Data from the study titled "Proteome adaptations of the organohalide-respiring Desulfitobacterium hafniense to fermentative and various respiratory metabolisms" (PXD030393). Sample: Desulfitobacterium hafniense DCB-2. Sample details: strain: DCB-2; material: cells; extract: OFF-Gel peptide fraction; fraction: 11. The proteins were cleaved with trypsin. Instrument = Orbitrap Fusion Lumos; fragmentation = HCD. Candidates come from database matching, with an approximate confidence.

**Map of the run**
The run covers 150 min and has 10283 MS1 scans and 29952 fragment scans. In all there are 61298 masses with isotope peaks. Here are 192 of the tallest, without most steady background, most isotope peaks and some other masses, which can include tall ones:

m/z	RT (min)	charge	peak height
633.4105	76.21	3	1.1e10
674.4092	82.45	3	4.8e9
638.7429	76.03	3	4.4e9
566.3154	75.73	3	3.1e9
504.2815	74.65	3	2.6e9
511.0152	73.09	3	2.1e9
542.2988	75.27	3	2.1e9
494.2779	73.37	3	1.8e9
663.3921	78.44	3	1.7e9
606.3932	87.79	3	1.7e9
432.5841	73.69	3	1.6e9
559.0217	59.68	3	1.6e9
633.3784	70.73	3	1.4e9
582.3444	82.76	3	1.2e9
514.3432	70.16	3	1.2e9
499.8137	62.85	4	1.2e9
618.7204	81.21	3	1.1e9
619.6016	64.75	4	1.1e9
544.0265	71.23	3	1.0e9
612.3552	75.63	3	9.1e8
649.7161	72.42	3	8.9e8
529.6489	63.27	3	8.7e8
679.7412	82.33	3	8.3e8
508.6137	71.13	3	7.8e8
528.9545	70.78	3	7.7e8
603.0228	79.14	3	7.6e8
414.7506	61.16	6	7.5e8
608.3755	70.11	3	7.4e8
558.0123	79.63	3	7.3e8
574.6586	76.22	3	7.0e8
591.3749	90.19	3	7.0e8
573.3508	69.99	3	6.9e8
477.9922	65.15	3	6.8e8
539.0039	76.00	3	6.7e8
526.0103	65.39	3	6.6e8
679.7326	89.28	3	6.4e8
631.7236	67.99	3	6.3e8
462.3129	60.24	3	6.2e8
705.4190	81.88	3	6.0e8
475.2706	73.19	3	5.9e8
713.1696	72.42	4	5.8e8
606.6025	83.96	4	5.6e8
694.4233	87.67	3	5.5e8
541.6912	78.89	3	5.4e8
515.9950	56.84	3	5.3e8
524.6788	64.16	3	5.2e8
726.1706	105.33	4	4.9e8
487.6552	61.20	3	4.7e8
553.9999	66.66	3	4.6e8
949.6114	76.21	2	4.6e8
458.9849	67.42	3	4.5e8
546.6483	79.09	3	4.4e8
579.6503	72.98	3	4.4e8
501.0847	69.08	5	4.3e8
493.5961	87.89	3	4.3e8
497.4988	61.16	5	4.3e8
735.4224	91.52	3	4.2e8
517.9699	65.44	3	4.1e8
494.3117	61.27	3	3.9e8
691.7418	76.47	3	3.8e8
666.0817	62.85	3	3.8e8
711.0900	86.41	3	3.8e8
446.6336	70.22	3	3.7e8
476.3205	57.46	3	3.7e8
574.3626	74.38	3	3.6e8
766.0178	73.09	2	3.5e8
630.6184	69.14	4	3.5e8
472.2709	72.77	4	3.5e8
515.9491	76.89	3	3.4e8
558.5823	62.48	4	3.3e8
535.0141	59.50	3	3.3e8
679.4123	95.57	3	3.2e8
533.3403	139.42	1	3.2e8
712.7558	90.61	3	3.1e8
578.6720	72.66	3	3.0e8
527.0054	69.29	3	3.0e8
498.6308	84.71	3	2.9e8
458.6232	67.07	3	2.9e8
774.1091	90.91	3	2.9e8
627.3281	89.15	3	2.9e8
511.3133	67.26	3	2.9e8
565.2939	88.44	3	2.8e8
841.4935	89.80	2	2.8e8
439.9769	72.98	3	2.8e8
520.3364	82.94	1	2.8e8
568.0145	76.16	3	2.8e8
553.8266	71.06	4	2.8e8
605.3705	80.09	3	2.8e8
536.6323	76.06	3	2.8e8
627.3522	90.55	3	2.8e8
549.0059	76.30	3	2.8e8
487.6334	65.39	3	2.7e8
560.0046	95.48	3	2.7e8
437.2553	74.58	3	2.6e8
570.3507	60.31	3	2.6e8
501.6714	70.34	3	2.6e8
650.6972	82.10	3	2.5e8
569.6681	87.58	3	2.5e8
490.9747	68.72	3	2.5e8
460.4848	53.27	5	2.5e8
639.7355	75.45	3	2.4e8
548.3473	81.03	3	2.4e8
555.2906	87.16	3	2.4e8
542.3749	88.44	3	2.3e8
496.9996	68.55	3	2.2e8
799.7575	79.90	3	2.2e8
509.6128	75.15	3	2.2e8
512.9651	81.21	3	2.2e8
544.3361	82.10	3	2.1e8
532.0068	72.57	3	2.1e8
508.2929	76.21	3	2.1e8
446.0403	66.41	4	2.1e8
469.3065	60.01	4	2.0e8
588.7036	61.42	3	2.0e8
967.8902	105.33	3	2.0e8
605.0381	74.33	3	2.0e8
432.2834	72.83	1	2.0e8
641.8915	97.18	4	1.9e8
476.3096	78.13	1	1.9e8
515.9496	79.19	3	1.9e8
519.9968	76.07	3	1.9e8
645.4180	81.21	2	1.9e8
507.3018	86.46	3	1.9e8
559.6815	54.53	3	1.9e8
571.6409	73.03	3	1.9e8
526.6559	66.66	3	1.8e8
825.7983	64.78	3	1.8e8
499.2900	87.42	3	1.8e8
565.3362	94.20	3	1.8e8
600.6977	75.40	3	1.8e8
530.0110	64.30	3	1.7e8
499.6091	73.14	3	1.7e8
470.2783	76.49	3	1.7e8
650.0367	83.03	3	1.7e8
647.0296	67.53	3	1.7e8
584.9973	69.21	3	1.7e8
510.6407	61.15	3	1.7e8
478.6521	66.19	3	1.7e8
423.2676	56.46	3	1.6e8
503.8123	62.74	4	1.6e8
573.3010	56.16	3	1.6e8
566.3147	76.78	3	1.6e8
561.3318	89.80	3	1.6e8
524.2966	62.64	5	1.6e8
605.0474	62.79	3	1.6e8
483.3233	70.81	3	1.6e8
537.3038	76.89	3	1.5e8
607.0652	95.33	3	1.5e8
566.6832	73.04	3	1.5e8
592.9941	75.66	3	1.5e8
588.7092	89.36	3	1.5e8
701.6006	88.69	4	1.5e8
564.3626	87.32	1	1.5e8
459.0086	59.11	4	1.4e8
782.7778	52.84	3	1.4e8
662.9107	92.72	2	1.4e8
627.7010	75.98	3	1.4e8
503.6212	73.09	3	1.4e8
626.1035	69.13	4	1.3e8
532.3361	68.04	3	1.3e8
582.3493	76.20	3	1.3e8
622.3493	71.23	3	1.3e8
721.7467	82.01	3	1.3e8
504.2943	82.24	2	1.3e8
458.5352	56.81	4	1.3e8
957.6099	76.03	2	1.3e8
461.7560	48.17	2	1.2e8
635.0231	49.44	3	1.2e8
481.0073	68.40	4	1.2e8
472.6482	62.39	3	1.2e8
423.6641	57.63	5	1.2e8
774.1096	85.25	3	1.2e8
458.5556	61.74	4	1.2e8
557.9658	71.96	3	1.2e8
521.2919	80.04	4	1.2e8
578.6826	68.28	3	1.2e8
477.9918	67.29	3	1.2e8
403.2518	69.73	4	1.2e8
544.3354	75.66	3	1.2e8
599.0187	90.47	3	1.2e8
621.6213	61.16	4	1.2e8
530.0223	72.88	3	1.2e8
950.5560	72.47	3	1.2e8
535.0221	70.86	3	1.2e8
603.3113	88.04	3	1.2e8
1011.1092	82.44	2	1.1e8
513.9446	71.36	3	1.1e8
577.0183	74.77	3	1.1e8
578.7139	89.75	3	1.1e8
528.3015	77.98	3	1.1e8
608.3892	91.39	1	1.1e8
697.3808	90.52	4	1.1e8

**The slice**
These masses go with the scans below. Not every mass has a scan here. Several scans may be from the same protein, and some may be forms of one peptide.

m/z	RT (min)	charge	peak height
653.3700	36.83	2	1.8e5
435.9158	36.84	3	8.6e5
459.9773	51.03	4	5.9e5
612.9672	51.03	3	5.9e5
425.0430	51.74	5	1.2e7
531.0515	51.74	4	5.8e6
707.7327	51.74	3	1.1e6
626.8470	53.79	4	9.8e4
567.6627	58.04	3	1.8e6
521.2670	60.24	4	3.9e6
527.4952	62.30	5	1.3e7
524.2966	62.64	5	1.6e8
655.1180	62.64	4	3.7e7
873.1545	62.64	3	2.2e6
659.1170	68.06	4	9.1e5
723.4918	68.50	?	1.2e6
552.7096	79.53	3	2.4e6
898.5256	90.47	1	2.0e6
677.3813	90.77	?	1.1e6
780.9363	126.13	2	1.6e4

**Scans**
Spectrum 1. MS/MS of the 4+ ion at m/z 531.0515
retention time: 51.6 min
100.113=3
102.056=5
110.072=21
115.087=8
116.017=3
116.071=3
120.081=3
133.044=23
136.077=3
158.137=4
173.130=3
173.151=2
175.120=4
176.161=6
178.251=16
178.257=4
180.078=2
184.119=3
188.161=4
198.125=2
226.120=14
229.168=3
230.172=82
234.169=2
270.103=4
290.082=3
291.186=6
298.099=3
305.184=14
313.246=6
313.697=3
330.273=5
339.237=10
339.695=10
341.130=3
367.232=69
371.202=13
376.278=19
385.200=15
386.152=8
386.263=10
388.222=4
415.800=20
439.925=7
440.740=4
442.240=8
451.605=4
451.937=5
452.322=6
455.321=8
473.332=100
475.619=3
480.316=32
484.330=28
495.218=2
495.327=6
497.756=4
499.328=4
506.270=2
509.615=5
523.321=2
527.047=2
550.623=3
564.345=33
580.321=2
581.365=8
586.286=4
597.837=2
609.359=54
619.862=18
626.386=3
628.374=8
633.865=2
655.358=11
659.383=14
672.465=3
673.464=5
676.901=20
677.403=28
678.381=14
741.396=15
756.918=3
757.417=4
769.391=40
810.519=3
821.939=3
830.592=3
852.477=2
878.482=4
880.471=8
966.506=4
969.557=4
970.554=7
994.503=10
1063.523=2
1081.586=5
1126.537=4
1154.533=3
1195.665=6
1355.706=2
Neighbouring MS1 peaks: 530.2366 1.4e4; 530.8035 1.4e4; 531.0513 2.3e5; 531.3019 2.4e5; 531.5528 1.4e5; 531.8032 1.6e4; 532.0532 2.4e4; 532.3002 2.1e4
Assigned peaks: 376.28 (y1); 473.33 (y2); 830.59 (y3); 415.80 (y3^2+); 484.33 (y4^2+); 564.35 (y5^2+); 628.37 (y6^2+); 676.90 (y7^2+); 451.61 (y7^3+); 756.92 (y8^2+); 367.23 (b1); 184.12 (b1^2+); 480.32 (b2); 609.36 (b3); 305.18 (b3^2+); 769.39 (b4); 385.20 (b4^2+); 994.50 (b6); 497.76 (b6^2+); 1154.53 (b7); 455.32 (y2-18); 619.86 (y6-17^2+); 339.24 (a1); 452.32 (a2); 581.37 (a3); 741.40 (a4); 966.51 (a6); 1126.54 (a7); 198.13 (PQ-28 internal); 226.12 (PQ internal); 270.10 (C[Carbamidomethyl]H-28 internal); 290.08 (EC[Carbamidomethyl] internal); 298.10 (C[Carbamidomethyl]H internal); 386.15 (C[Carbamidomethyl]PQ internal); 495.33 (HK[TMT6plex] internal); 655.36 (C[Carbamidomethyl]HK[TMT6plex] internal); 880.47 (PQC[Carbamidomethyl]HK[TMT6plex] internal); 102.06 (immonium E); 110.07 (immonium H); 133.04 (immonium C(cam)); 230.17 (intact tag); 451.94 (y7^3+ 13C); 677.40 (y7^2+ 13C); 757.42 (y8^2+ 13C)
Top hit: [TMT6plex]-HIEC[Carbamidomethyl]PQC[Carbamidomethyl]HK[TMT6plex]PK[TMT6plex] - 99%

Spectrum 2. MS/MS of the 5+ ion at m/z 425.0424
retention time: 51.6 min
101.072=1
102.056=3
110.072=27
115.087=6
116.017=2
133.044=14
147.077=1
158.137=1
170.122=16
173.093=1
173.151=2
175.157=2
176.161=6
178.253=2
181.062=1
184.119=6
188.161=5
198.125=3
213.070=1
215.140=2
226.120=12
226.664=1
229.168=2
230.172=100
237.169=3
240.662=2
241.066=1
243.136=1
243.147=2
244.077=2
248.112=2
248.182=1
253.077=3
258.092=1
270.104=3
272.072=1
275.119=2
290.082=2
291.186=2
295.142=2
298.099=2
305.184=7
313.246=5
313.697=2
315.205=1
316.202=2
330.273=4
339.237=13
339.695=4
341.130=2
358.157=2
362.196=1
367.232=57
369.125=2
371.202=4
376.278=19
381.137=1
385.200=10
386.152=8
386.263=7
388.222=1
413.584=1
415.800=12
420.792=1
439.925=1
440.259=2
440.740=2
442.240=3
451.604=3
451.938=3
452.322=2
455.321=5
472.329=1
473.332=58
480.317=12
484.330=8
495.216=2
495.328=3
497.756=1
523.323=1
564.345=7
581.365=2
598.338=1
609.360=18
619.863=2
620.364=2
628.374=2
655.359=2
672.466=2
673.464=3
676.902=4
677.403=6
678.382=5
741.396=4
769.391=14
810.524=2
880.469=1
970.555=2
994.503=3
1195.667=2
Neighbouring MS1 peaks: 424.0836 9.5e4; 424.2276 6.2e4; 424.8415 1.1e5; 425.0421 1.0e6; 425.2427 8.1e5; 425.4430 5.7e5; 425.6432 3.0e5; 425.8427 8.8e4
The same neutral mass as scan 1, in a different charge state and at about the same time. Recurring here: that scan's y1, y2, y3^2+, y4^2+, y5^2+, y6^2+, y7^2+ and y7^3+.
Assigned peaks: 376.28 (y1); 473.33 (y2); 237.17 (y2^2+); 415.80 (y3^2+); 484.33 (y4^2+); 564.35 (y5^2+); 628.37 (y6^2+); 676.90 (y7^2+); 451.60 (y7^3+); 367.23 (b1); 184.12 (b1^2+); 480.32 (b2); 240.66 (b2^2+); 609.36 (b3); 305.18 (b3^2+); 769.39 (b4); 385.20 (b4^2+); 994.50 (b6); 497.76 (b6^2+); 455.32 (y2-18); 619.86 (y6-17^2+); 339.24 (a1); 452.32 (a2); 581.37 (a3); 741.40 (a4); 198.13 (PQ-28 internal); 215.14 (IE-28 internal); 226.12 (PQ internal); 243.14 (IE internal); 258.09 (C[Carbamidomethyl]P internal); 270.10 (C[Carbamidomethyl]H-28 internal); 272.07 (EC[Carbamidomethyl]-18 internal); 290.08 (EC[Carbamidomethyl] internal); 298.10 (C[Carbamidomethyl]H internal); 386.15 (C[Carbamidomethyl]PQ internal); 495.33 (HK[TMT6plex] internal); 655.36 (C[Carbamidomethyl]HK[TMT6plex] internal); 880.47 (PQC[Carbamidomethyl]HK[TMT6plex] internal); 101.07 (immonium Q); 102.06 (immonium E); 110.07 (immonium H); 133.04 (immonium C(cam)); 230.17 (intact tag); 451.94 (y7^3+ 13C); 620.36 (y6-17^2+ 13C); 677.40 (y7^2+ 13C)
Top hit: [TMT6plex]-HIEC[Carbamidomethyl]PQC[Carbamidomethyl]HK[TMT6plex]PK[TMT6plex] - 99%

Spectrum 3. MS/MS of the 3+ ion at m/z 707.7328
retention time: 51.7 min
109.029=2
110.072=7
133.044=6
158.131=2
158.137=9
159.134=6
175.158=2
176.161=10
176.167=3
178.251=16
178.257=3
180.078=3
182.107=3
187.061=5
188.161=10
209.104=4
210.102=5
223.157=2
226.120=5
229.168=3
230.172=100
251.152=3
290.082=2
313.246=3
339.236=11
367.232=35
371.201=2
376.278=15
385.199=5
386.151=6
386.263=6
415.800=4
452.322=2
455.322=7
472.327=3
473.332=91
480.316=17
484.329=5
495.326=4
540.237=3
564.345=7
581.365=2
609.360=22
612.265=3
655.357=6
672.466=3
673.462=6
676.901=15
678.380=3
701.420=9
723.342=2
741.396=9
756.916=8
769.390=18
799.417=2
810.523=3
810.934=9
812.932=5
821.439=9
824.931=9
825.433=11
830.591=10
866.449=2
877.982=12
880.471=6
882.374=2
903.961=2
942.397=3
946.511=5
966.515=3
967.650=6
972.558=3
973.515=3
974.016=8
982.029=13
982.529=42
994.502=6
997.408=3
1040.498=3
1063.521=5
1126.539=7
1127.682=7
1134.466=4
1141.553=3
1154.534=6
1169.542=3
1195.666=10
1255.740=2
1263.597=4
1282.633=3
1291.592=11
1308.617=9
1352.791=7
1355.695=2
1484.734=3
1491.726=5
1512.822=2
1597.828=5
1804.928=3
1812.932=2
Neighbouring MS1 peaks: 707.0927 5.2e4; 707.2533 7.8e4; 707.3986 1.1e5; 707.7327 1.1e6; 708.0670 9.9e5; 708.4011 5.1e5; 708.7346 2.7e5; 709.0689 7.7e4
The same neutral mass as scan 1, at another charge and at about the same time. Recurring here: scan 1's y1, y2, y3, y3^2+, y4^2+, y5^2+, y7^2+ and y8^2+.
Assigned peaks: 376.28 (y1); 473.33 (y2); 830.59 (y3); 415.80 (y3^2+); 967.65 (y4); 484.33 (y4^2+); 1127.68 (y5); 564.35 (y5^2+); 1255.74 (y6); 1352.79 (y7); 676.90 (y7^2+); 1512.82 (y8); 756.92 (y8^2+); 821.44 (y9^2+); 877.98 (y10^2+); 367.23 (b1); 480.32 (b2); 609.36 (b3); 769.39 (b4); 385.20 (b4^2+); 866.45 (b5); 994.50 (b6); 1154.53 (b7); 1291.59 (b8); 824.93 (b9^2+); 455.32 (y2-18); 812.93 (y9-17^2+); 339.24 (a1); 452.32 (a2); 581.37 (a3); 741.40 (a4); 1126.54 (a7); 1263.60 (a8); 226.12 (PQ internal); 290.08 (EC[Carbamidomethyl] internal); 386.15 (C[Carbamidomethyl]PQ internal); 495.33 (HK[TMT6plex] internal); 655.36 (C[Carbamidomethyl]HK[TMT6plex] internal); 880.47 (PQC[Carbamidomethyl]HK[TMT6plex] internal); 110.07 (immonium H); 133.04 (immonium C(cam)); 230.17 (intact tag); 825.43 (b9^2+ 13C)
Top hit: [TMT6plex]-HIEC[Carbamidomethyl]PQC[Carbamidomethyl]HK[TMT6plex]PK[TMT6plex] - 99%

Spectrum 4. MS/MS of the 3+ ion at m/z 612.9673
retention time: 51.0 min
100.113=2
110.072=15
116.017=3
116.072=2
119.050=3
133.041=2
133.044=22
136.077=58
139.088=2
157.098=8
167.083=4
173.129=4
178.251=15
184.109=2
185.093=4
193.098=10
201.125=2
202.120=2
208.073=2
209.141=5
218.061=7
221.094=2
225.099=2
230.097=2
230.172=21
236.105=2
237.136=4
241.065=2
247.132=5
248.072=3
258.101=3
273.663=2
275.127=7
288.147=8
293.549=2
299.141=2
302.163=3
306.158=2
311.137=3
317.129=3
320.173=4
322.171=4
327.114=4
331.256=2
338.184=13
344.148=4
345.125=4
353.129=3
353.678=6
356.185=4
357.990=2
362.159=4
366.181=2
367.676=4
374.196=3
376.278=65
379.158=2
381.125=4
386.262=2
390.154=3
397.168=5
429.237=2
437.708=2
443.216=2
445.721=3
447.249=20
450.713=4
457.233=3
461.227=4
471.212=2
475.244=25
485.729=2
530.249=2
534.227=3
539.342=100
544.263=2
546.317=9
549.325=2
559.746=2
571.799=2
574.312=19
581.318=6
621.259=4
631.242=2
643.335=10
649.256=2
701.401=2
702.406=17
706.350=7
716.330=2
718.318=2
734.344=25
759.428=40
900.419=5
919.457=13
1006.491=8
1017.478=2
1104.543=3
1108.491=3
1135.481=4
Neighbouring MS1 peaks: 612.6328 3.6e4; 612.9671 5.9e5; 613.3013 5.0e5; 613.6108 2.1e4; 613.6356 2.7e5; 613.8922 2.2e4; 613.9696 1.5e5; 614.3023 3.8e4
Assigned peaks: 376.28 (y1); 539.34 (y2); 702.41 (y3); 759.43 (y4); 919.46 (y5); 1006.49 (y6); 201.13 (b2); 338.18 (b3); 475.24 (b4); 574.31 (b5); 734.34 (b6); 367.68 (b6^2+); 1135.48 (b10); 320.17 (b3-18); 457.23 (b4-18); 716.33 (b6-18); 900.42 (b8-18); 450.71 (b8-18^2+); 173.13 (a2); 447.25 (a4); 546.32 (a5); 706.35 (a6); 157.10 (PS-28 internal); 167.08 (PS-18 internal); 185.09 (PS internal); 193.10 (GY-28 internal); 209.14 (HV-28 internal); 218.06 (C[Carbamidomethyl]G internal); 221.09 (GY internal); 225.10 (SH internal); 237.14 (HV internal); 247.13 (HH-28 internal); 248.07 (SC[Carbamidomethyl] internal); 275.13 (HH internal); 327.11 (C[Carbamidomethyl]PS-18 internal); 344.15 (SHH-18 internal); 345.13 (C[Carbamidomethyl]PS internal); 362.16 (SHH internal); 374.20 (HHV internal); 381.13 (C[Carbamidomethyl]GY internal); 397.17 (HVC[Carbamidomethyl] internal); 461.23 (SHHV internal); 534.23 (HHVC[Carbamidomethyl] internal); 110.07 (immonium H); 133.04 (immonium C(cam)); 136.08 (immonium Y); 230.17 (intact tag)
Top hit: LSHHVC[Carbamidomethyl]PSC[Carbamidomethyl]GYYK[TMT6plex] - 99%

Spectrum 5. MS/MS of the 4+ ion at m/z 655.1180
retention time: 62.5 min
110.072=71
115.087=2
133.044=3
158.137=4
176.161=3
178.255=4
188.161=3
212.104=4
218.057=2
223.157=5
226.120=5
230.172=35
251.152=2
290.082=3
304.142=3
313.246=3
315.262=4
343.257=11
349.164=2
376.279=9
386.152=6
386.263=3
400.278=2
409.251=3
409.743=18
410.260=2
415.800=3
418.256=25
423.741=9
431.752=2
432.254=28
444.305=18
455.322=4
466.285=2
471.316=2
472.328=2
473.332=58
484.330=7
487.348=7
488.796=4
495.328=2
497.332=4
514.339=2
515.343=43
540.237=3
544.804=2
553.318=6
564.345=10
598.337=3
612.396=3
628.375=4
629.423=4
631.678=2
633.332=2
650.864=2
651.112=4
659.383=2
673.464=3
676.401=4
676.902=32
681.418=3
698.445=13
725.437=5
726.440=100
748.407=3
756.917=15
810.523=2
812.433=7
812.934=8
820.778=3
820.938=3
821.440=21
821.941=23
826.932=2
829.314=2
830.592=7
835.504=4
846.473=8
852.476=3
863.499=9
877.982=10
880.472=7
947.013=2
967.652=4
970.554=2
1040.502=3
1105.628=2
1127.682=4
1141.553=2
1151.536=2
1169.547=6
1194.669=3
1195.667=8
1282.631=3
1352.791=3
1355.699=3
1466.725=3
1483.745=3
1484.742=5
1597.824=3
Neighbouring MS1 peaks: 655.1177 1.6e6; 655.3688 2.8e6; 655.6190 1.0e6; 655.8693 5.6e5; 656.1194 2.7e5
Compared with scan 1, the neutral mass is about 496.27 Da heavier. Shared peaks include scan 1's y2, y3, y3^2+, y4^2+, y5^2+, y6^2+, y7^2+ and y8^2+. Shifted by that mass, divided by the ion's charge: that scan's b1 to 863.50 (b6 here), b1^2+ to 432.25 (b6^2+ here), b3 to 1105.63 (b8 here), b3^2+ to 553.32 (b8^2+ here), b4^2+ to 633.33 (b9^2+ here).
Assigned peaks: 376.28 (y1); 473.33 (y2); 830.59 (y3); 415.80 (y3^2+); 967.65 (y4); 484.33 (y4^2+); 1127.68 (y5); 564.35 (y5^2+); 628.38 (y6^2+); 1352.79 (y7); 676.90 (y7^2+); 756.92 (y8^2+); 821.44 (y9^2+); 877.98 (y10^2+); 343.26 (b1); 444.31 (b2); 515.34 (b3); 612.40 (b4); 726.44 (b5); 863.50 (b6); 432.25 (b6^2+); 488.80 (b7^2+); 1105.63 (b8); 553.32 (b8^2+); 633.33 (b9^2+); 455.32 (y2-18); 748.41 (y8-17^2+); 812.43 (y9-18^2+); 812.93 (y9-17^2+); 497.33 (b3-18); 846.47 (b6-17); 423.74 (b6-17^2+); 544.80 (b8-17^2+); 315.26 (a1); 487.35 (a3); 698.45 (a5); 835.50 (a6); 650.86 (prec-17^4+); 212.10 (PN internal); 223.16 (HI-28 internal); 226.12 (PQ internal); 251.15 (HI internal); 290.08 (EC[Carbamidomethyl] internal); 349.16 (PNH internal); 386.15 (C[Carbamidomethyl]PQ internal); 495.33 (HK[TMT6plex] internal); 880.47 (PQC[Carbamidomethyl]HK[TMT6plex] internal); 110.07 (immonium H); 133.04 (immonium C(cam)); 230.17 (intact tag); 651.11 (prec-17^4+ 13C); 821.94 (y9^2+ 13C)
Top hit: [TMT6plex]-LTAPNHIEC[Carbamidomethyl]PQC[Carbamidomethyl]HK[TMT6plex]PK[TMT6plex] - 99%

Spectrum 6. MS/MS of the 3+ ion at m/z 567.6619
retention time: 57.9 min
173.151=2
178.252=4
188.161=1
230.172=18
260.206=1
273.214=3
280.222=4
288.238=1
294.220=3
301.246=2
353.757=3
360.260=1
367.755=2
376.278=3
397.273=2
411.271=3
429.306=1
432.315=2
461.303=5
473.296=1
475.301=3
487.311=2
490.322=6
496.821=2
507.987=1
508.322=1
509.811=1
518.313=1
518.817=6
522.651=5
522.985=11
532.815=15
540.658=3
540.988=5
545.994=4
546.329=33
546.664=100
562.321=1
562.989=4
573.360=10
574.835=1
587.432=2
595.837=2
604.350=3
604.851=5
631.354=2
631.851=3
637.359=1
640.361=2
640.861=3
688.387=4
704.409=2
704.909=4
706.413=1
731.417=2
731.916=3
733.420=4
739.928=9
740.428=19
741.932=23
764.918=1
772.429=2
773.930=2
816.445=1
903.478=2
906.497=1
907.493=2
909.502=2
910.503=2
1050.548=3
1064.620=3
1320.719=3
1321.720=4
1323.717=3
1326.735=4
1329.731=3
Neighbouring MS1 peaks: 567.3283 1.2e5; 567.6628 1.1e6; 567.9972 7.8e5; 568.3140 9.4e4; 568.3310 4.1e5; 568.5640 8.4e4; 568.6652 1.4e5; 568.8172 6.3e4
Assigned peaks: 376.28 (y1); 490.32 (y2); 637.36 (y3); 587.43 (b1); 294.22 (b1^2+); 367.76 (b2^2+); 411.27 (b3^2+); 475.30 (b4^2+); 1064.62 (b5); 532.82 (b5^2+); 473.30 (y2-17); 573.36 (y3-64); 688.39 (y4-64); 816.45 (y5-64); 903.48 (y6-64); 1050.55 (y7-64); 546.33 (prec-64^3+); 230.17 (intact tag)
Top hit: [TMT6plex]-K[TMT6plex]FSQDM[Oxidation]NK[TMT6plex] - 90%

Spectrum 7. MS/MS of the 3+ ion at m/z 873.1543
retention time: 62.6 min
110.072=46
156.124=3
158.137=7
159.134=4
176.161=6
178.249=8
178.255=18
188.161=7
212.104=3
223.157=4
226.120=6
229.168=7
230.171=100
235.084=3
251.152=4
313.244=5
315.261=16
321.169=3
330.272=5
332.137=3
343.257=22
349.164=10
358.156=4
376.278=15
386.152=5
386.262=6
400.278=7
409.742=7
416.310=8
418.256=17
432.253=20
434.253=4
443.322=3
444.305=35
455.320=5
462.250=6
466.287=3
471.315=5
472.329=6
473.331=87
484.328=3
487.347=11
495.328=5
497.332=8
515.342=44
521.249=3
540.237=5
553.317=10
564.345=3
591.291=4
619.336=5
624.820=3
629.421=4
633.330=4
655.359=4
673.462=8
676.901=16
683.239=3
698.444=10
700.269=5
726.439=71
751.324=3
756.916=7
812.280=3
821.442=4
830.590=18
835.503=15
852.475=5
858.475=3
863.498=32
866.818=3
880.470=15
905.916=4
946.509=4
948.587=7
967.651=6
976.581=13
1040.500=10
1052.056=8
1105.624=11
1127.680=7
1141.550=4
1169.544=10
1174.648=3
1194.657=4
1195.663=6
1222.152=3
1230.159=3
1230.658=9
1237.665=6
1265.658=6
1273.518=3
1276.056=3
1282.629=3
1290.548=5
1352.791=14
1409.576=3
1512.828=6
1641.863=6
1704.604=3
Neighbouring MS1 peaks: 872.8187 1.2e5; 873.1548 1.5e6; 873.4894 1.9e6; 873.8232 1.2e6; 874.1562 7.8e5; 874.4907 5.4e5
Same neutral mass as scan 5, in a different charge state and at about the same time. The peaks in common include that scan's y4, y4^2+, y5, y5^2+, y7, y7^2+, y8^2+ and y9^2+.
Assigned peaks: 376.28 (y1); 473.33 (y2); 830.59 (y3); 967.65 (y4); 484.33 (y4^2+); 1127.68 (y5); 564.35 (y5^2+); 1352.79 (y7); 676.90 (y7^2+); 1512.83 (y8); 756.92 (y8^2+); 1641.86 (y9); 821.44 (y9^2+); 946.51 (y11^2+); 1052.06 (y13^2+); 343.26 (b1); 444.31 (b2); 515.34 (b3); 726.44 (b5); 863.50 (b6); 432.25 (b6^2+); 976.58 (b7); 1105.62 (b8); 553.32 (b8^2+); 1265.66 (b9); 633.33 (b9^2+); 455.32 (y2-18); 497.33 (b3-18); 624.82 (b9-17^2+); 315.26 (a1); 416.31 (a2); 487.35 (a3); 698.44 (a5); 835.50 (a6); 948.59 (a7); 1237.67 (a9); 212.10 (PN internal); 223.16 (HI-28 internal); 226.12 (PQ internal); 251.15 (HI internal); 349.16 (PNH internal); 386.15 (C[Carbamidomethyl]PQ internal); 462.25 (PNHI internal); 495.33 (HK[TMT6plex] internal); 591.29 (PNHIE internal); 655.36 (C[Carbamidomethyl]HK[TMT6plex] internal); 751.32 (PNHIEC[Carbamidomethyl] internal); 880.47 (PQC[Carbamidomethyl]HK[TMT6plex] internal); 110.07 (immonium H); 230.17 (intact tag)
Top hit: [TMT6plex]-LTAPNHIEC[Carbamidomethyl]PQC[Carbamidomethyl]HK[TMT6plex]PK[TMT6plex] - 99%

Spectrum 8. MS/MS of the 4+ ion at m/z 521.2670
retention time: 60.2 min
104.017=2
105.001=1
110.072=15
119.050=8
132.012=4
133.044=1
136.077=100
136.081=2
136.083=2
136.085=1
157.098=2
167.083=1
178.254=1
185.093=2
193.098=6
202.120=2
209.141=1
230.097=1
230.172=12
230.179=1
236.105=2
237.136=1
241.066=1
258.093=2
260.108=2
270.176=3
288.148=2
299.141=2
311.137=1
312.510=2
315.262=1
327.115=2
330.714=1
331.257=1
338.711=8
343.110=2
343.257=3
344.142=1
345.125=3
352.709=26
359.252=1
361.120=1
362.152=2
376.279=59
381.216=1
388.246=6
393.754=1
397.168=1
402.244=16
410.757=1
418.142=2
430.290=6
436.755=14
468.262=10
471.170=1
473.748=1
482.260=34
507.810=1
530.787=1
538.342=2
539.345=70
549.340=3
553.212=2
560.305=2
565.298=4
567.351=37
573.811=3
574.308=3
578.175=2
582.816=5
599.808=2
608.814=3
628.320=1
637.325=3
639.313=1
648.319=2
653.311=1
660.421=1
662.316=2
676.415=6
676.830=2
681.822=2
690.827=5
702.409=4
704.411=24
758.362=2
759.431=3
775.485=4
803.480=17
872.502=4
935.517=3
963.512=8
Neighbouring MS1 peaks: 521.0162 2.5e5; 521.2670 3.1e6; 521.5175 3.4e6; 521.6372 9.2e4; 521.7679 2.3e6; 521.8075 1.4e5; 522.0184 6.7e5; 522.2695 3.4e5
Compared with scan 4, the neutral mass is about 245.16 Da heavier. Shared peaks include scan 4's y1, y2, y3 and y4.
Assigned peaks: 376.28 (y1); 539.35 (y2); 270.18 (y2^2+); 702.41 (y3); 759.43 (y4); 758.36 (y10^2+); 343.26 (b1); 430.29 (b2); 567.35 (b3); 704.41 (b4); 352.71 (b4^2+); 803.48 (b5); 402.24 (b5^2+); 963.51 (b6); 482.26 (b6^2+); 662.32 (b9^2+); 690.83 (b10^2+); 359.25 (y1-17); 549.34 (b3-18); 653.31 (b9-18^2+); 681.82 (b10-18^2+); 315.26 (a1); 676.42 (a4); 775.49 (a5); 935.52 (a6); 209.14 (HV-28 internal); 237.14 (HV internal); 260.11 (VC[Carbamidomethyl] internal); 343.11 (C[Carbamidomethyl]P[Oxidation]S-18 internal); 361.12 (C[Carbamidomethyl]P[Oxidation]S internal); 397.17 (HVC[Carbamidomethyl] internal); 418.14 (P[Oxidation]SC[Carbamidomethyl]G internal); 110.07 (immonium H); 133.04 (immonium C(cam)); 136.08 (immonium Y); 230.17 (intact tag)
Top hit: [TMT6plex]-LSHHVC[Carbamidomethyl]P[Oxidation]SC[Carbamidomethyl]GYYK[TMT6plex] - 65%

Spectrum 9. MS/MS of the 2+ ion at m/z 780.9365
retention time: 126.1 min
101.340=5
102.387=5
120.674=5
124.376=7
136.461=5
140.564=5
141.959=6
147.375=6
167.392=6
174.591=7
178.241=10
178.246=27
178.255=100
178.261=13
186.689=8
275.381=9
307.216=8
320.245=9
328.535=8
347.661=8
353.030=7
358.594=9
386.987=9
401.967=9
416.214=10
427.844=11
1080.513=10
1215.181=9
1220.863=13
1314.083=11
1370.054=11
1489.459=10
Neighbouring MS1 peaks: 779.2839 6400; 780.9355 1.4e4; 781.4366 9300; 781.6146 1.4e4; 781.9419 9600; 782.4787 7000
Assigned peaks: -
Top hit: unassigned

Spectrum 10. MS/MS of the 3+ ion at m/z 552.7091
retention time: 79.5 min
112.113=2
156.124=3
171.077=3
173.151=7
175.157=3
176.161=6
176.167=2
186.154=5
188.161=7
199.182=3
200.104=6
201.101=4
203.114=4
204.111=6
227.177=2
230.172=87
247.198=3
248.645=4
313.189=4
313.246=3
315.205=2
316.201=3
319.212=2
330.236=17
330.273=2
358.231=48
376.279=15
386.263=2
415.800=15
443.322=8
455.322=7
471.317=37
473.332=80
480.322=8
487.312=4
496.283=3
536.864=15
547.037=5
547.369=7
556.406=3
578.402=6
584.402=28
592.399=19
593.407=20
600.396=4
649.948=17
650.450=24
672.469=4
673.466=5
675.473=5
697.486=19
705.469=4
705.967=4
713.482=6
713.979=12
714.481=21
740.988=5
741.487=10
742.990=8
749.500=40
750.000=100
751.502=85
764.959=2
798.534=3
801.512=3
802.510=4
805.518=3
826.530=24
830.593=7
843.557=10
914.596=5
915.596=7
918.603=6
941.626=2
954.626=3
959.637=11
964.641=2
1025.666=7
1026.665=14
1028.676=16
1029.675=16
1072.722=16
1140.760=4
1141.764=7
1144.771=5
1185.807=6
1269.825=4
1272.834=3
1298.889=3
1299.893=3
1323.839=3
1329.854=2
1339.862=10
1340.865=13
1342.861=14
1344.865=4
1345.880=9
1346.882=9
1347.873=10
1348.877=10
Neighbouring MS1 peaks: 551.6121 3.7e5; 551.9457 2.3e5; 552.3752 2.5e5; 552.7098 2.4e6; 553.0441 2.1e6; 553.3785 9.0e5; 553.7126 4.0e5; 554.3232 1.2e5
Assigned peaks: 376.28 (y1); 473.33 (y2); 830.59 (y3); 415.80 (y3^2+); 959.64 (y4); 480.32 (y4^2+); 1072.72 (y5); 536.86 (y5^2+); 1185.81 (y6); 593.41 (y6^2+); 1298.89 (y7); 649.95 (y7^2+); 358.23 (b1); 471.32 (b2); 584.40 (b3); 697.49 (b4); 826.53 (b5); 592.40 (b6^2+); 455.32 (y2-18); 941.63 (y4-18); 330.24 (a1); 443.32 (a2); 556.41 (a3); 798.53 (a5); 547.04 (prec-17^3+); 600.40 (LEK[TMT6plex] internal); 713.48 (ILEK[TMT6plex] internal); 230.17 (intact tag); 547.37 (prec-17^3+ 13C); 650.45 (y7^2+ 13C); 1299.89 (y7 13C)
Top hit: [TMT6plex]-QIILEK[TMT6plex]PK[TMT6plex] - 99%

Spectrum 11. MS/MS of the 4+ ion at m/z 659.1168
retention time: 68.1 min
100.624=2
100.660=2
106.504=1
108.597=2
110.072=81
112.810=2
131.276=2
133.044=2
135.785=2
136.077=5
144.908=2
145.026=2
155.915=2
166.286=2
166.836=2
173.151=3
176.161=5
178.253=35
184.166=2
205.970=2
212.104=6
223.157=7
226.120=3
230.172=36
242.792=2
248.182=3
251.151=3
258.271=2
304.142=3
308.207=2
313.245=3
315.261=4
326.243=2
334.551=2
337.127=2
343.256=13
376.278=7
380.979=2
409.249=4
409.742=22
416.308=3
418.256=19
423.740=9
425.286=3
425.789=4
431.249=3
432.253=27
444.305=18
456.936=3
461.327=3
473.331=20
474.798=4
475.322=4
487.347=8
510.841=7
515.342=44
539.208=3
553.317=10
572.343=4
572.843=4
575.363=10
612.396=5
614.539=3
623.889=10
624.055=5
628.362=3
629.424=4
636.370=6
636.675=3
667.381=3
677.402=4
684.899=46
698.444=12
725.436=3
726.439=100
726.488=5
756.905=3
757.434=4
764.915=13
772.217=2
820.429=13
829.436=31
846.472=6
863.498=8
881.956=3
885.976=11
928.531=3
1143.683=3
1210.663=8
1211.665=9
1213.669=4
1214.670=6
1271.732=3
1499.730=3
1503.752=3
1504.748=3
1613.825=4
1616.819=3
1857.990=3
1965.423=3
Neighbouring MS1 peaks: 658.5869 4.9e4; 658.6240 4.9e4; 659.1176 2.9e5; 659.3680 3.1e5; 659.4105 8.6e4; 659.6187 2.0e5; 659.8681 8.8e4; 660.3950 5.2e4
Relative to scan 5, the neutral mass is about 16.00 Da heavier. The peaks in common include scan 5's b3, b4, b5, b6, b6^2+, b8^2+, y1 and y2. Moved by the same mass, divided by the ion's charge: scan 5's y5 to 1143.68, y5^2+ to 572.34, y6^2+ to 636.37, y7^2+ to 684.90, y8^2+ to 764.92.
Assigned peaks: 376.28 (y1); 473.33 (y2); 1143.68 (y5); 572.34 (y5^2+); 1271.73 (y6); 636.37 (y6^2+); 684.90 (y7^2+); 456.94 (y7^3+); 764.92 (y8^2+); 829.44 (y9^2+); 885.98 (y10^2+); 636.68 (y11^3+); 343.26 (b1); 444.31 (b2); 515.34 (b3); 612.40 (b4); 726.44 (b5); 863.50 (b6); 432.25 (b6^2+); 553.32 (b8^2+); 820.43 (y9-18^2+); 846.47 (b6-17); 423.74 (b6-17^2+); 315.26 (a1); 416.31 (a2); 487.35 (a3); 698.44 (a5); 212.10 (PN internal); 223.16 (HI-28 internal); 226.12 (PQ internal); 251.15 (HI internal); 539.21 (PQC[Carbamidomethyl]H[Oxidation] internal); 110.07 (immonium H); 133.04 (immonium C(cam)); 230.17 (intact tag); 572.84 (y5^2+ 13C)
Top hit: [TMT6plex]-LTAPNHIEC[Carbamidomethyl]PQC[Carbamidomethyl]H[Oxidation]K[TMT6plex]PK[TMT6plex] - 75%

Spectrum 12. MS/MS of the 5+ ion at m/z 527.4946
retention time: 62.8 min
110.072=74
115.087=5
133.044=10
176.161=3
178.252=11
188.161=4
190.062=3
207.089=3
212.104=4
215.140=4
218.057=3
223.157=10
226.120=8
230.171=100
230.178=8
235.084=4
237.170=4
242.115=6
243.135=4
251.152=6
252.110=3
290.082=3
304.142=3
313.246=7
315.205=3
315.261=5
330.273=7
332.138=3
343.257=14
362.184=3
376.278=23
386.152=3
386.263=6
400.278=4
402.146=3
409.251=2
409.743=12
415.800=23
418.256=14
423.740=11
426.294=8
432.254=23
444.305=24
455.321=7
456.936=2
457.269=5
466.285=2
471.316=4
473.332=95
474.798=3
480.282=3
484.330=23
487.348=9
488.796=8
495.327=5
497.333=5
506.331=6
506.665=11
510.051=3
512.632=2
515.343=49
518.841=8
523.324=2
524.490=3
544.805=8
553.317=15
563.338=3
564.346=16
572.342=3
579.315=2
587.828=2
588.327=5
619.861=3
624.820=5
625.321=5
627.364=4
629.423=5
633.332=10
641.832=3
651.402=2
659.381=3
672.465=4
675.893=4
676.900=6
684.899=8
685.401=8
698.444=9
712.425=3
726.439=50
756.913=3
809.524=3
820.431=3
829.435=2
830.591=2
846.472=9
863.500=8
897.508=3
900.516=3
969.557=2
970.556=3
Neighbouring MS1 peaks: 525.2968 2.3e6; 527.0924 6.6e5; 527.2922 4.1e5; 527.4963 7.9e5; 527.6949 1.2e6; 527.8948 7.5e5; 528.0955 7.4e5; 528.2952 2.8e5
Against scan 5, this peptide measures about 15.99 Da heavier. Shared peaks include scan 5's b8^2+, b9^2+, y1, y2, y3, y3^2+, y4^2+ and y5^2+. Moved by the same mass, divided by the ion's charge: that scan's y7^2+ to 684.90, y9^2+ to 829.44.
Assigned peaks: 376.28 (y1); 473.33 (y2); 237.17 (y2^2+); 830.59 (y3); 415.80 (y3^2+); 484.33 (y4^2+); 564.35 (y5^2+); 684.90 (y7^2+); 456.94 (y7^3+); 829.44 (y9^2+); 343.26 (b1); 444.31 (b2); 515.34 (b3); 726.44 (b5); 863.50 (b6); 432.25 (b6^2+); 488.80 (b7^2+); 553.32 (b8^2+); 633.33 (b9^2+); 455.32 (y2-18); 619.86 (y6-17^2+); 820.43 (y9-18^2+); 426.29 (b2-18); 497.33 (b3-18); 846.47 (b6-17); 423.74 (b6-17^2+); 480.28 (b7-17^2+); 544.81 (b8-17^2+); 624.82 (b9-17^2+); 315.26 (a1); 487.35 (a3); 698.44 (a5); 212.10 (PN internal); 215.14 (IE-28 internal); 223.16 (HI-28 internal); 242.12 (P[Oxidation]Q internal); 243.14 (IE internal); 251.15 (HI internal); 252.11 (NH internal); 290.08 (EC[Carbamidomethyl] internal); 402.15 (C[Carbamidomethyl]P[Oxidation]Q internal); 495.33 (HK[TMT6plex] internal); 110.07 (immonium H); 133.04 (immonium C(cam)); 230.17 (intact tag); 625.32 (b9-17^2+ 13C); 685.40 (y7^2+ 13C)
Top hit: [TMT6plex]-LTAPNHIEC[Carbamidomethyl]P[Oxidation]QC[Carbamidomethyl]HK[TMT6plex]PK[TMT6plex] - 70%

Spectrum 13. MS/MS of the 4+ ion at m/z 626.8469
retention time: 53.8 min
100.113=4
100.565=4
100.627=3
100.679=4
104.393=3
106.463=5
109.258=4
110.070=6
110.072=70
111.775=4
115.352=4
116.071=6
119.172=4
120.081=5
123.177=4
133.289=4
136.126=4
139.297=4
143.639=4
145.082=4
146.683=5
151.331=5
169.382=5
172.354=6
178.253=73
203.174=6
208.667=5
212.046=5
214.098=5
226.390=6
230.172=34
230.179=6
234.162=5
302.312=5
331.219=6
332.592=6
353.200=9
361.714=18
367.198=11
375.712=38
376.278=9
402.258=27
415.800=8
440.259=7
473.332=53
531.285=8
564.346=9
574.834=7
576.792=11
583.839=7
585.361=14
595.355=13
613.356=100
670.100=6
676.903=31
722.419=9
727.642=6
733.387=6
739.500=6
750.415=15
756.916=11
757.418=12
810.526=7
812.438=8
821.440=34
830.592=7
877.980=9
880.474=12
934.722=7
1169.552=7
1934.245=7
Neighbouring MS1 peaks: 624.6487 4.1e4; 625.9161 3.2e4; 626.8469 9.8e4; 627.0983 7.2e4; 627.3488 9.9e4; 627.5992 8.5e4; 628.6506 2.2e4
Relative to scan 7, this peptide measures about 113.08 Da lighter. Recurring here: that scan's y1, y2, y3, y5^2+, y7^2+, y8^2+ and y9^2+. Moved by the same mass, divided by the ion's charge: that scan's b2 to 331.22 (b1 here), b3 to 402.26 (b2 here), b5 to 613.36 (b4 here), b6 to 750.42 (b5 here), b6^2+ to 375.71 (b5^2+ here).
Assigned peaks: 376.28 (y1); 473.33 (y2); 830.59 (y3); 415.80 (y3^2+); 564.35 (y5^2+); 676.90 (y7^2+); 756.92 (y8^2+); 821.44 (y9^2+); 877.98 (y10^2+); 331.22 (b1); 402.26 (b2); 613.36 (b4); 750.42 (b5); 375.71 (b5^2+); 576.79 (b8^2+); 812.44 (y9-18^2+); 733.39 (b5-17); 367.20 (b5-17^2+); 585.36 (a4); 722.42 (a5); 880.47 (PQC[Carbamidomethyl]HK[TMT6plex] internal); 110.07 (immonium H); 230.17 (intact tag); 757.42 (y8^2+ 13C)
Top hit: [TMT6plex]-TAPNHIEC[Carbamidomethyl]PQC[Carbamidomethyl]HK[TMT6plex]PK[TMT6plex] - 99%

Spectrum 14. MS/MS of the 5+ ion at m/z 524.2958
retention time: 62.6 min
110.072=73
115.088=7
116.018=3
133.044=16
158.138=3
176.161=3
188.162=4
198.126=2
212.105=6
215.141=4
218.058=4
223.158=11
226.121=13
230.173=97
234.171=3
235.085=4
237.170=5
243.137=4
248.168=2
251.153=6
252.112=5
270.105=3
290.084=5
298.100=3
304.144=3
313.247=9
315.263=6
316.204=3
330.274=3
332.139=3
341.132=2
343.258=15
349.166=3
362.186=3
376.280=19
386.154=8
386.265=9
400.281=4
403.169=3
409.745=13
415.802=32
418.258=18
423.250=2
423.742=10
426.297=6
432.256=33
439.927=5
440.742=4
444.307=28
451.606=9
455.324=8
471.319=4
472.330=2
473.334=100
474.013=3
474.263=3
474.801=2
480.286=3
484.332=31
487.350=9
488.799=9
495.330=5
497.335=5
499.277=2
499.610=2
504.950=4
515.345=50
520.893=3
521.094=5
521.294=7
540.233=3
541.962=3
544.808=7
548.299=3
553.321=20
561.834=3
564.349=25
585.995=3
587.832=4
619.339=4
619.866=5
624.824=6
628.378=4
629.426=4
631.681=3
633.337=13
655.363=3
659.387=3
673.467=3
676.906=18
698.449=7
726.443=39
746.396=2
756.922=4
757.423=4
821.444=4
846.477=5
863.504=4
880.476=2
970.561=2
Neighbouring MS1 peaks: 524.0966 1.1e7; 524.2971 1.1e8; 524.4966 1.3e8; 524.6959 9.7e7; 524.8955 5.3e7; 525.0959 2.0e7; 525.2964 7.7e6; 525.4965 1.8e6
Same neutral mass as scan 5, at another charge and at about the same time. Recurring here: that scan's y2, y3^2+, y4^2+, y5^2+, y6^2+, y7^2+, y8^2+ and y9^2+.
Assigned peaks: 376.28 (y1); 473.33 (y2); 237.17 (y2^2+); 415.80 (y3^2+); 484.33 (y4^2+); 564.35 (y5^2+); 628.38 (y6^2+); 676.91 (y7^2+); 451.61 (y7^3+); 756.92 (y8^2+); 504.95 (y8^3+); 821.44 (y9^2+); 343.26 (b1); 444.31 (b2); 515.35 (b3); 726.44 (b5); 863.50 (b6); 432.26 (b6^2+); 488.80 (b7^2+); 553.32 (b8^2+); 633.34 (b9^2+); 455.32 (y2-18); 619.87 (y6-17^2+); 426.30 (b2-18); 497.34 (b3-18); 846.48 (b6-17); 423.25 (b6-18^2+); 423.74 (b6-17^2+); 480.29 (b7-17^2+); 544.81 (b8-17^2+); 624.82 (b9-17^2+); 315.26 (a1); 487.35 (a3); 698.45 (a5); 520.89 (prec-17^5+); 198.13 (PQ-28 internal); 212.11 (PN internal); 215.14 (IE-28 internal); 223.16 (HI-28 internal); 226.12 (PQ internal); 243.14 (IE internal); 251.15 (HI internal); 252.11 (NH internal); 270.11 (C[Carbamidomethyl]H-28 internal); 290.08 (EC[Carbamidomethyl] internal); 298.10 (C[Carbamidomethyl]H internal); 349.17 (PNH internal); 386.15 (C[Carbamidomethyl]PQ internal); 403.17 (IEC[Carbamidomethyl] internal); 495.33 (HK[TMT6plex] internal); 540.23 (HIEC[Carbamidomethyl] internal); 655.36 (C[Carbamidomethyl]HK[TMT6plex] internal); 880.48 (PQC[Carbamidomethyl]HK[TMT6plex] internal); 110.07 (immonium H); 133.04 (immonium C(cam)); 230.17 (intact tag); 521.09 (prec-17^5+ 13C); 521.29 (prec-17^5+ 13C2); 757.42 (y8^2+ 13C)
Top hit: [TMT6plex]-LTAPNHIEC[Carbamidomethyl]PQC[Carbamidomethyl]HK[TMT6plex]PK[TMT6plex] - 99%

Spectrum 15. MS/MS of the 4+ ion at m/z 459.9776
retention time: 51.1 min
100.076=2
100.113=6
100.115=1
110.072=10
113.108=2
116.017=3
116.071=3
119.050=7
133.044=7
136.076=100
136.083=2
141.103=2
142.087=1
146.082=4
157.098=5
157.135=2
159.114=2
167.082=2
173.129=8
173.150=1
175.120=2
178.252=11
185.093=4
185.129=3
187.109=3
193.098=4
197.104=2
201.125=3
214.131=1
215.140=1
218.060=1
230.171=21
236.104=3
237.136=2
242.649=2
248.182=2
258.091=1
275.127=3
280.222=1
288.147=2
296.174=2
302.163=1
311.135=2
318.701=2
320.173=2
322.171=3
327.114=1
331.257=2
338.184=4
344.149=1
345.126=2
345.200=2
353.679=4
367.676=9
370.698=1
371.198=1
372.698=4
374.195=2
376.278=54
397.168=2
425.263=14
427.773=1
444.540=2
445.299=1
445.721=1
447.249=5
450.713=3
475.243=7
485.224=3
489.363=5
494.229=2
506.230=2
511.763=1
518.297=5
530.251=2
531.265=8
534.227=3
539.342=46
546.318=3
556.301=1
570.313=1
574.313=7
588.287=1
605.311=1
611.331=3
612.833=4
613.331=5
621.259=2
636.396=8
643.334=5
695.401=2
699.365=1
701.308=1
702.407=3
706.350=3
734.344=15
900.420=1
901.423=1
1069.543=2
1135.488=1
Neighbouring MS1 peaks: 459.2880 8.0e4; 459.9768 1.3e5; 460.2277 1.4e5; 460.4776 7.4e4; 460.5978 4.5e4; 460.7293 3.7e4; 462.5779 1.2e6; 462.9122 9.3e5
Same neutral mass as scan 4, at another charge and at about the same time. Shared peaks include that scan's b4, b5, b6, b6^2+, b10, y1, y2 and y3.
Assigned peaks: 376.28 (y1); 539.34 (y2); 702.41 (y3); 201.13 (b2); 338.18 (b3); 475.24 (b4); 574.31 (b5); 734.34 (b6); 367.68 (b6^2+); 1135.49 (b10); 320.17 (b3-18); 556.30 (b5-18); 900.42 (b8-18); 450.71 (b8-18^2+); 173.13 (a2); 447.25 (a4); 546.32 (a5); 706.35 (a6); 157.10 (PS-28 internal); 167.08 (PS-18 internal); 185.09 (PS internal); 218.06 (C[Carbamidomethyl]G internal); 237.14 (HV internal); 258.09 (C[Carbamidomethyl]P internal); 275.13 (HH internal); 327.11 (C[Carbamidomethyl]PS-18 internal); 345.13 (C[Carbamidomethyl]PS internal); 374.20 (HHV internal); 397.17 (HVC[Carbamidomethyl] internal); 534.23 (HHVC[Carbamidomethyl] internal); 110.07 (immonium H); 133.04 (immonium C(cam)); 136.08 (immonium Y); 230.17 (intact tag); 901.42 (b8-18 13C)
Top hit: LSHHVC[Carbamidomethyl]PSC[Carbamidomethyl]GYYK[TMT6plex] - 99%

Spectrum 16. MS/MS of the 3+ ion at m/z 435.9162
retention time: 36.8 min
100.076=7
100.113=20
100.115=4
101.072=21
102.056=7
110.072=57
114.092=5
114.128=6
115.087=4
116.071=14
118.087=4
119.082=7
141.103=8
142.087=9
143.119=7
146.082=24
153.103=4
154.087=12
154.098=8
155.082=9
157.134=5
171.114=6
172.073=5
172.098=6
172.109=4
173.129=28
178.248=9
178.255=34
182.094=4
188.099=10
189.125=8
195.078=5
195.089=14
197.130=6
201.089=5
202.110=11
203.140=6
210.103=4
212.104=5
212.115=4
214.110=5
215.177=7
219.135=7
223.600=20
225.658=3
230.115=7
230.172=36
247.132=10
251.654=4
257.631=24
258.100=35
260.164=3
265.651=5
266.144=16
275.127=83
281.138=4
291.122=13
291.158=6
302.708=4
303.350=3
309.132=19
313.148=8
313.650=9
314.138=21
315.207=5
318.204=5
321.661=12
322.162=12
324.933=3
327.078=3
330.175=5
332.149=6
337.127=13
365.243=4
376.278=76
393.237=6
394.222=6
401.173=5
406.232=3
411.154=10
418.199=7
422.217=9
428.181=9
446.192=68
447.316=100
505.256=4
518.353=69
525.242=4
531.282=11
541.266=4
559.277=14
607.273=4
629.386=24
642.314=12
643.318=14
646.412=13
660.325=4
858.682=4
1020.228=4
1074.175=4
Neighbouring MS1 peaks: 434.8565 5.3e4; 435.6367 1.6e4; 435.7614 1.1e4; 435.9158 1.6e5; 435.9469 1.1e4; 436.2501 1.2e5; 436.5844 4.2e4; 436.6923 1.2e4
Assigned peaks: 376.28 (y1); 447.32 (y2); 518.35 (y3); 646.41 (y4); 275.13 (b2); 332.15 (b3); 446.19 (b4); 223.60 (b4^2+); 559.28 (b5); 660.33 (b6); 629.39 (y4-17); 314.14 (b3-18); 428.18 (b4-18); 541.27 (b5-18); 642.31 (b6-18); 321.66 (b6-18^2+); 247.13 (a2); 418.20 (a4); 531.28 (a5); 172.07 (GN internal); 195.09 (HG internal); 212.10 (TQ-18 internal); 230.12 (TQ internal); 309.13 (HGN internal); 422.22 (HGNI internal); 101.07 (immonium Q); 110.07 (immonium H); 230.17 (intact tag)
Top hit: HHGNITQAAK[TMT6plex] - 99%

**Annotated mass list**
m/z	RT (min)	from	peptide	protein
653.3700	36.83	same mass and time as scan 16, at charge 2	HHGNITQAAK[TMT6plex]	Stage 0 sporulation protein A homolog (B8FZI3)
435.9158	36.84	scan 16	HHGNITQAAK[TMT6plex]	Stage 0 sporulation protein A homolog (B8FZI3)
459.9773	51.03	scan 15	LSHHVC[Carbamidomethyl]PSC[Carbamidomethyl]GYYK[TMT6plex]	a variant or close relative of rpmF
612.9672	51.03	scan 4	LSHHVC[Carbamidomethyl]PSC[Carbamidomethyl]GYYK[TMT6plex]	a variant or close relative of rpmF
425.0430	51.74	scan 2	[TMT6plex]-HIEC[Carbamidomethyl]PQC[Carbamidomethyl]HK[TMT6plex]PK[TMT6plex]	rpmF
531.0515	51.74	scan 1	[TMT6plex]-HIEC[Carbamidomethyl]PQC[Carbamidomethyl]HK[TMT6plex]PK[TMT6plex]	rpmF
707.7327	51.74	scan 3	[TMT6plex]-HIEC[Carbamidomethyl]PQC[Carbamidomethyl]HK[TMT6plex]PK[TMT6plex]	rpmF
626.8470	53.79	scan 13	[TMT6plex]-TAPNHIEC[Carbamidomethyl]PQC[Carbamidomethyl]HK[TMT6plex]PK[TMT6plex]	rpmF
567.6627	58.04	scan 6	[TMT6plex]-K[TMT6plex]FSQDM[Oxidation]NK[TMT6plex]	Stage 0 sporulation protein A homolog (B8FZI3)
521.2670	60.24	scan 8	[TMT6plex]-LSHHVC[Carbamidomethyl]P[Oxidation]SC[Carbamidomethyl]GYYK[TMT6plex] (uncertain)	a variant or close relative of rpmF, if the peptide is right
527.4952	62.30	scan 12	[TMT6plex]-LTAPNHIEC[Carbamidomethyl]P[Oxidation]QC[Carbamidomethyl]HK[TMT6plex]PK[TMT6plex] (uncertain)	rpmF, if the peptide is right
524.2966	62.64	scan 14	[TMT6plex]-LTAPNHIEC[Carbamidomethyl]PQC[Carbamidomethyl]HK[TMT6plex]PK[TMT6plex]	rpmF
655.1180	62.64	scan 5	[TMT6plex]-LTAPNHIEC[Carbamidomethyl]PQC[Carbamidomethyl]HK[TMT6plex]PK[TMT6plex]	rpmF
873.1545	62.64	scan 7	[TMT6plex]-LTAPNHIEC[Carbamidomethyl]PQC[Carbamidomethyl]HK[TMT6plex]PK[TMT6plex]	rpmF
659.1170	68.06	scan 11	[TMT6plex]-LTAPNHIEC[Carbamidomethyl]PQC[Carbamidomethyl]H[Oxidation]K[TMT6plex]PK[TMT6plex] (uncertain)	rpmF, if the peptide is right
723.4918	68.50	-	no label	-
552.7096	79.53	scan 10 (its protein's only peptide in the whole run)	[TMT6plex]-QIILEK[TMT6plex]PK[TMT6plex]	Amidohydrolase 2 (B8FQI4) (rests on one peptide)
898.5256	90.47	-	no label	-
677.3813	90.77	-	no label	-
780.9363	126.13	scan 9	no label	-

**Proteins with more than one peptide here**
- Scans 1, 2, 3, 4, 5, 7, 13, 14 and 15: 4 peptides of Large ribosomal subunit protein bL32 (rpmF, Q24U37) or of its close relatives. Scans 8, 11 and 12 may belong here too.
- Scans 6 and 16: 2 peptides of Stage 0 sporulation protein A homolog (Dhaf_0198, B8FZI3). These scans cover residues 333-340 and 432-441 of its 461 residues.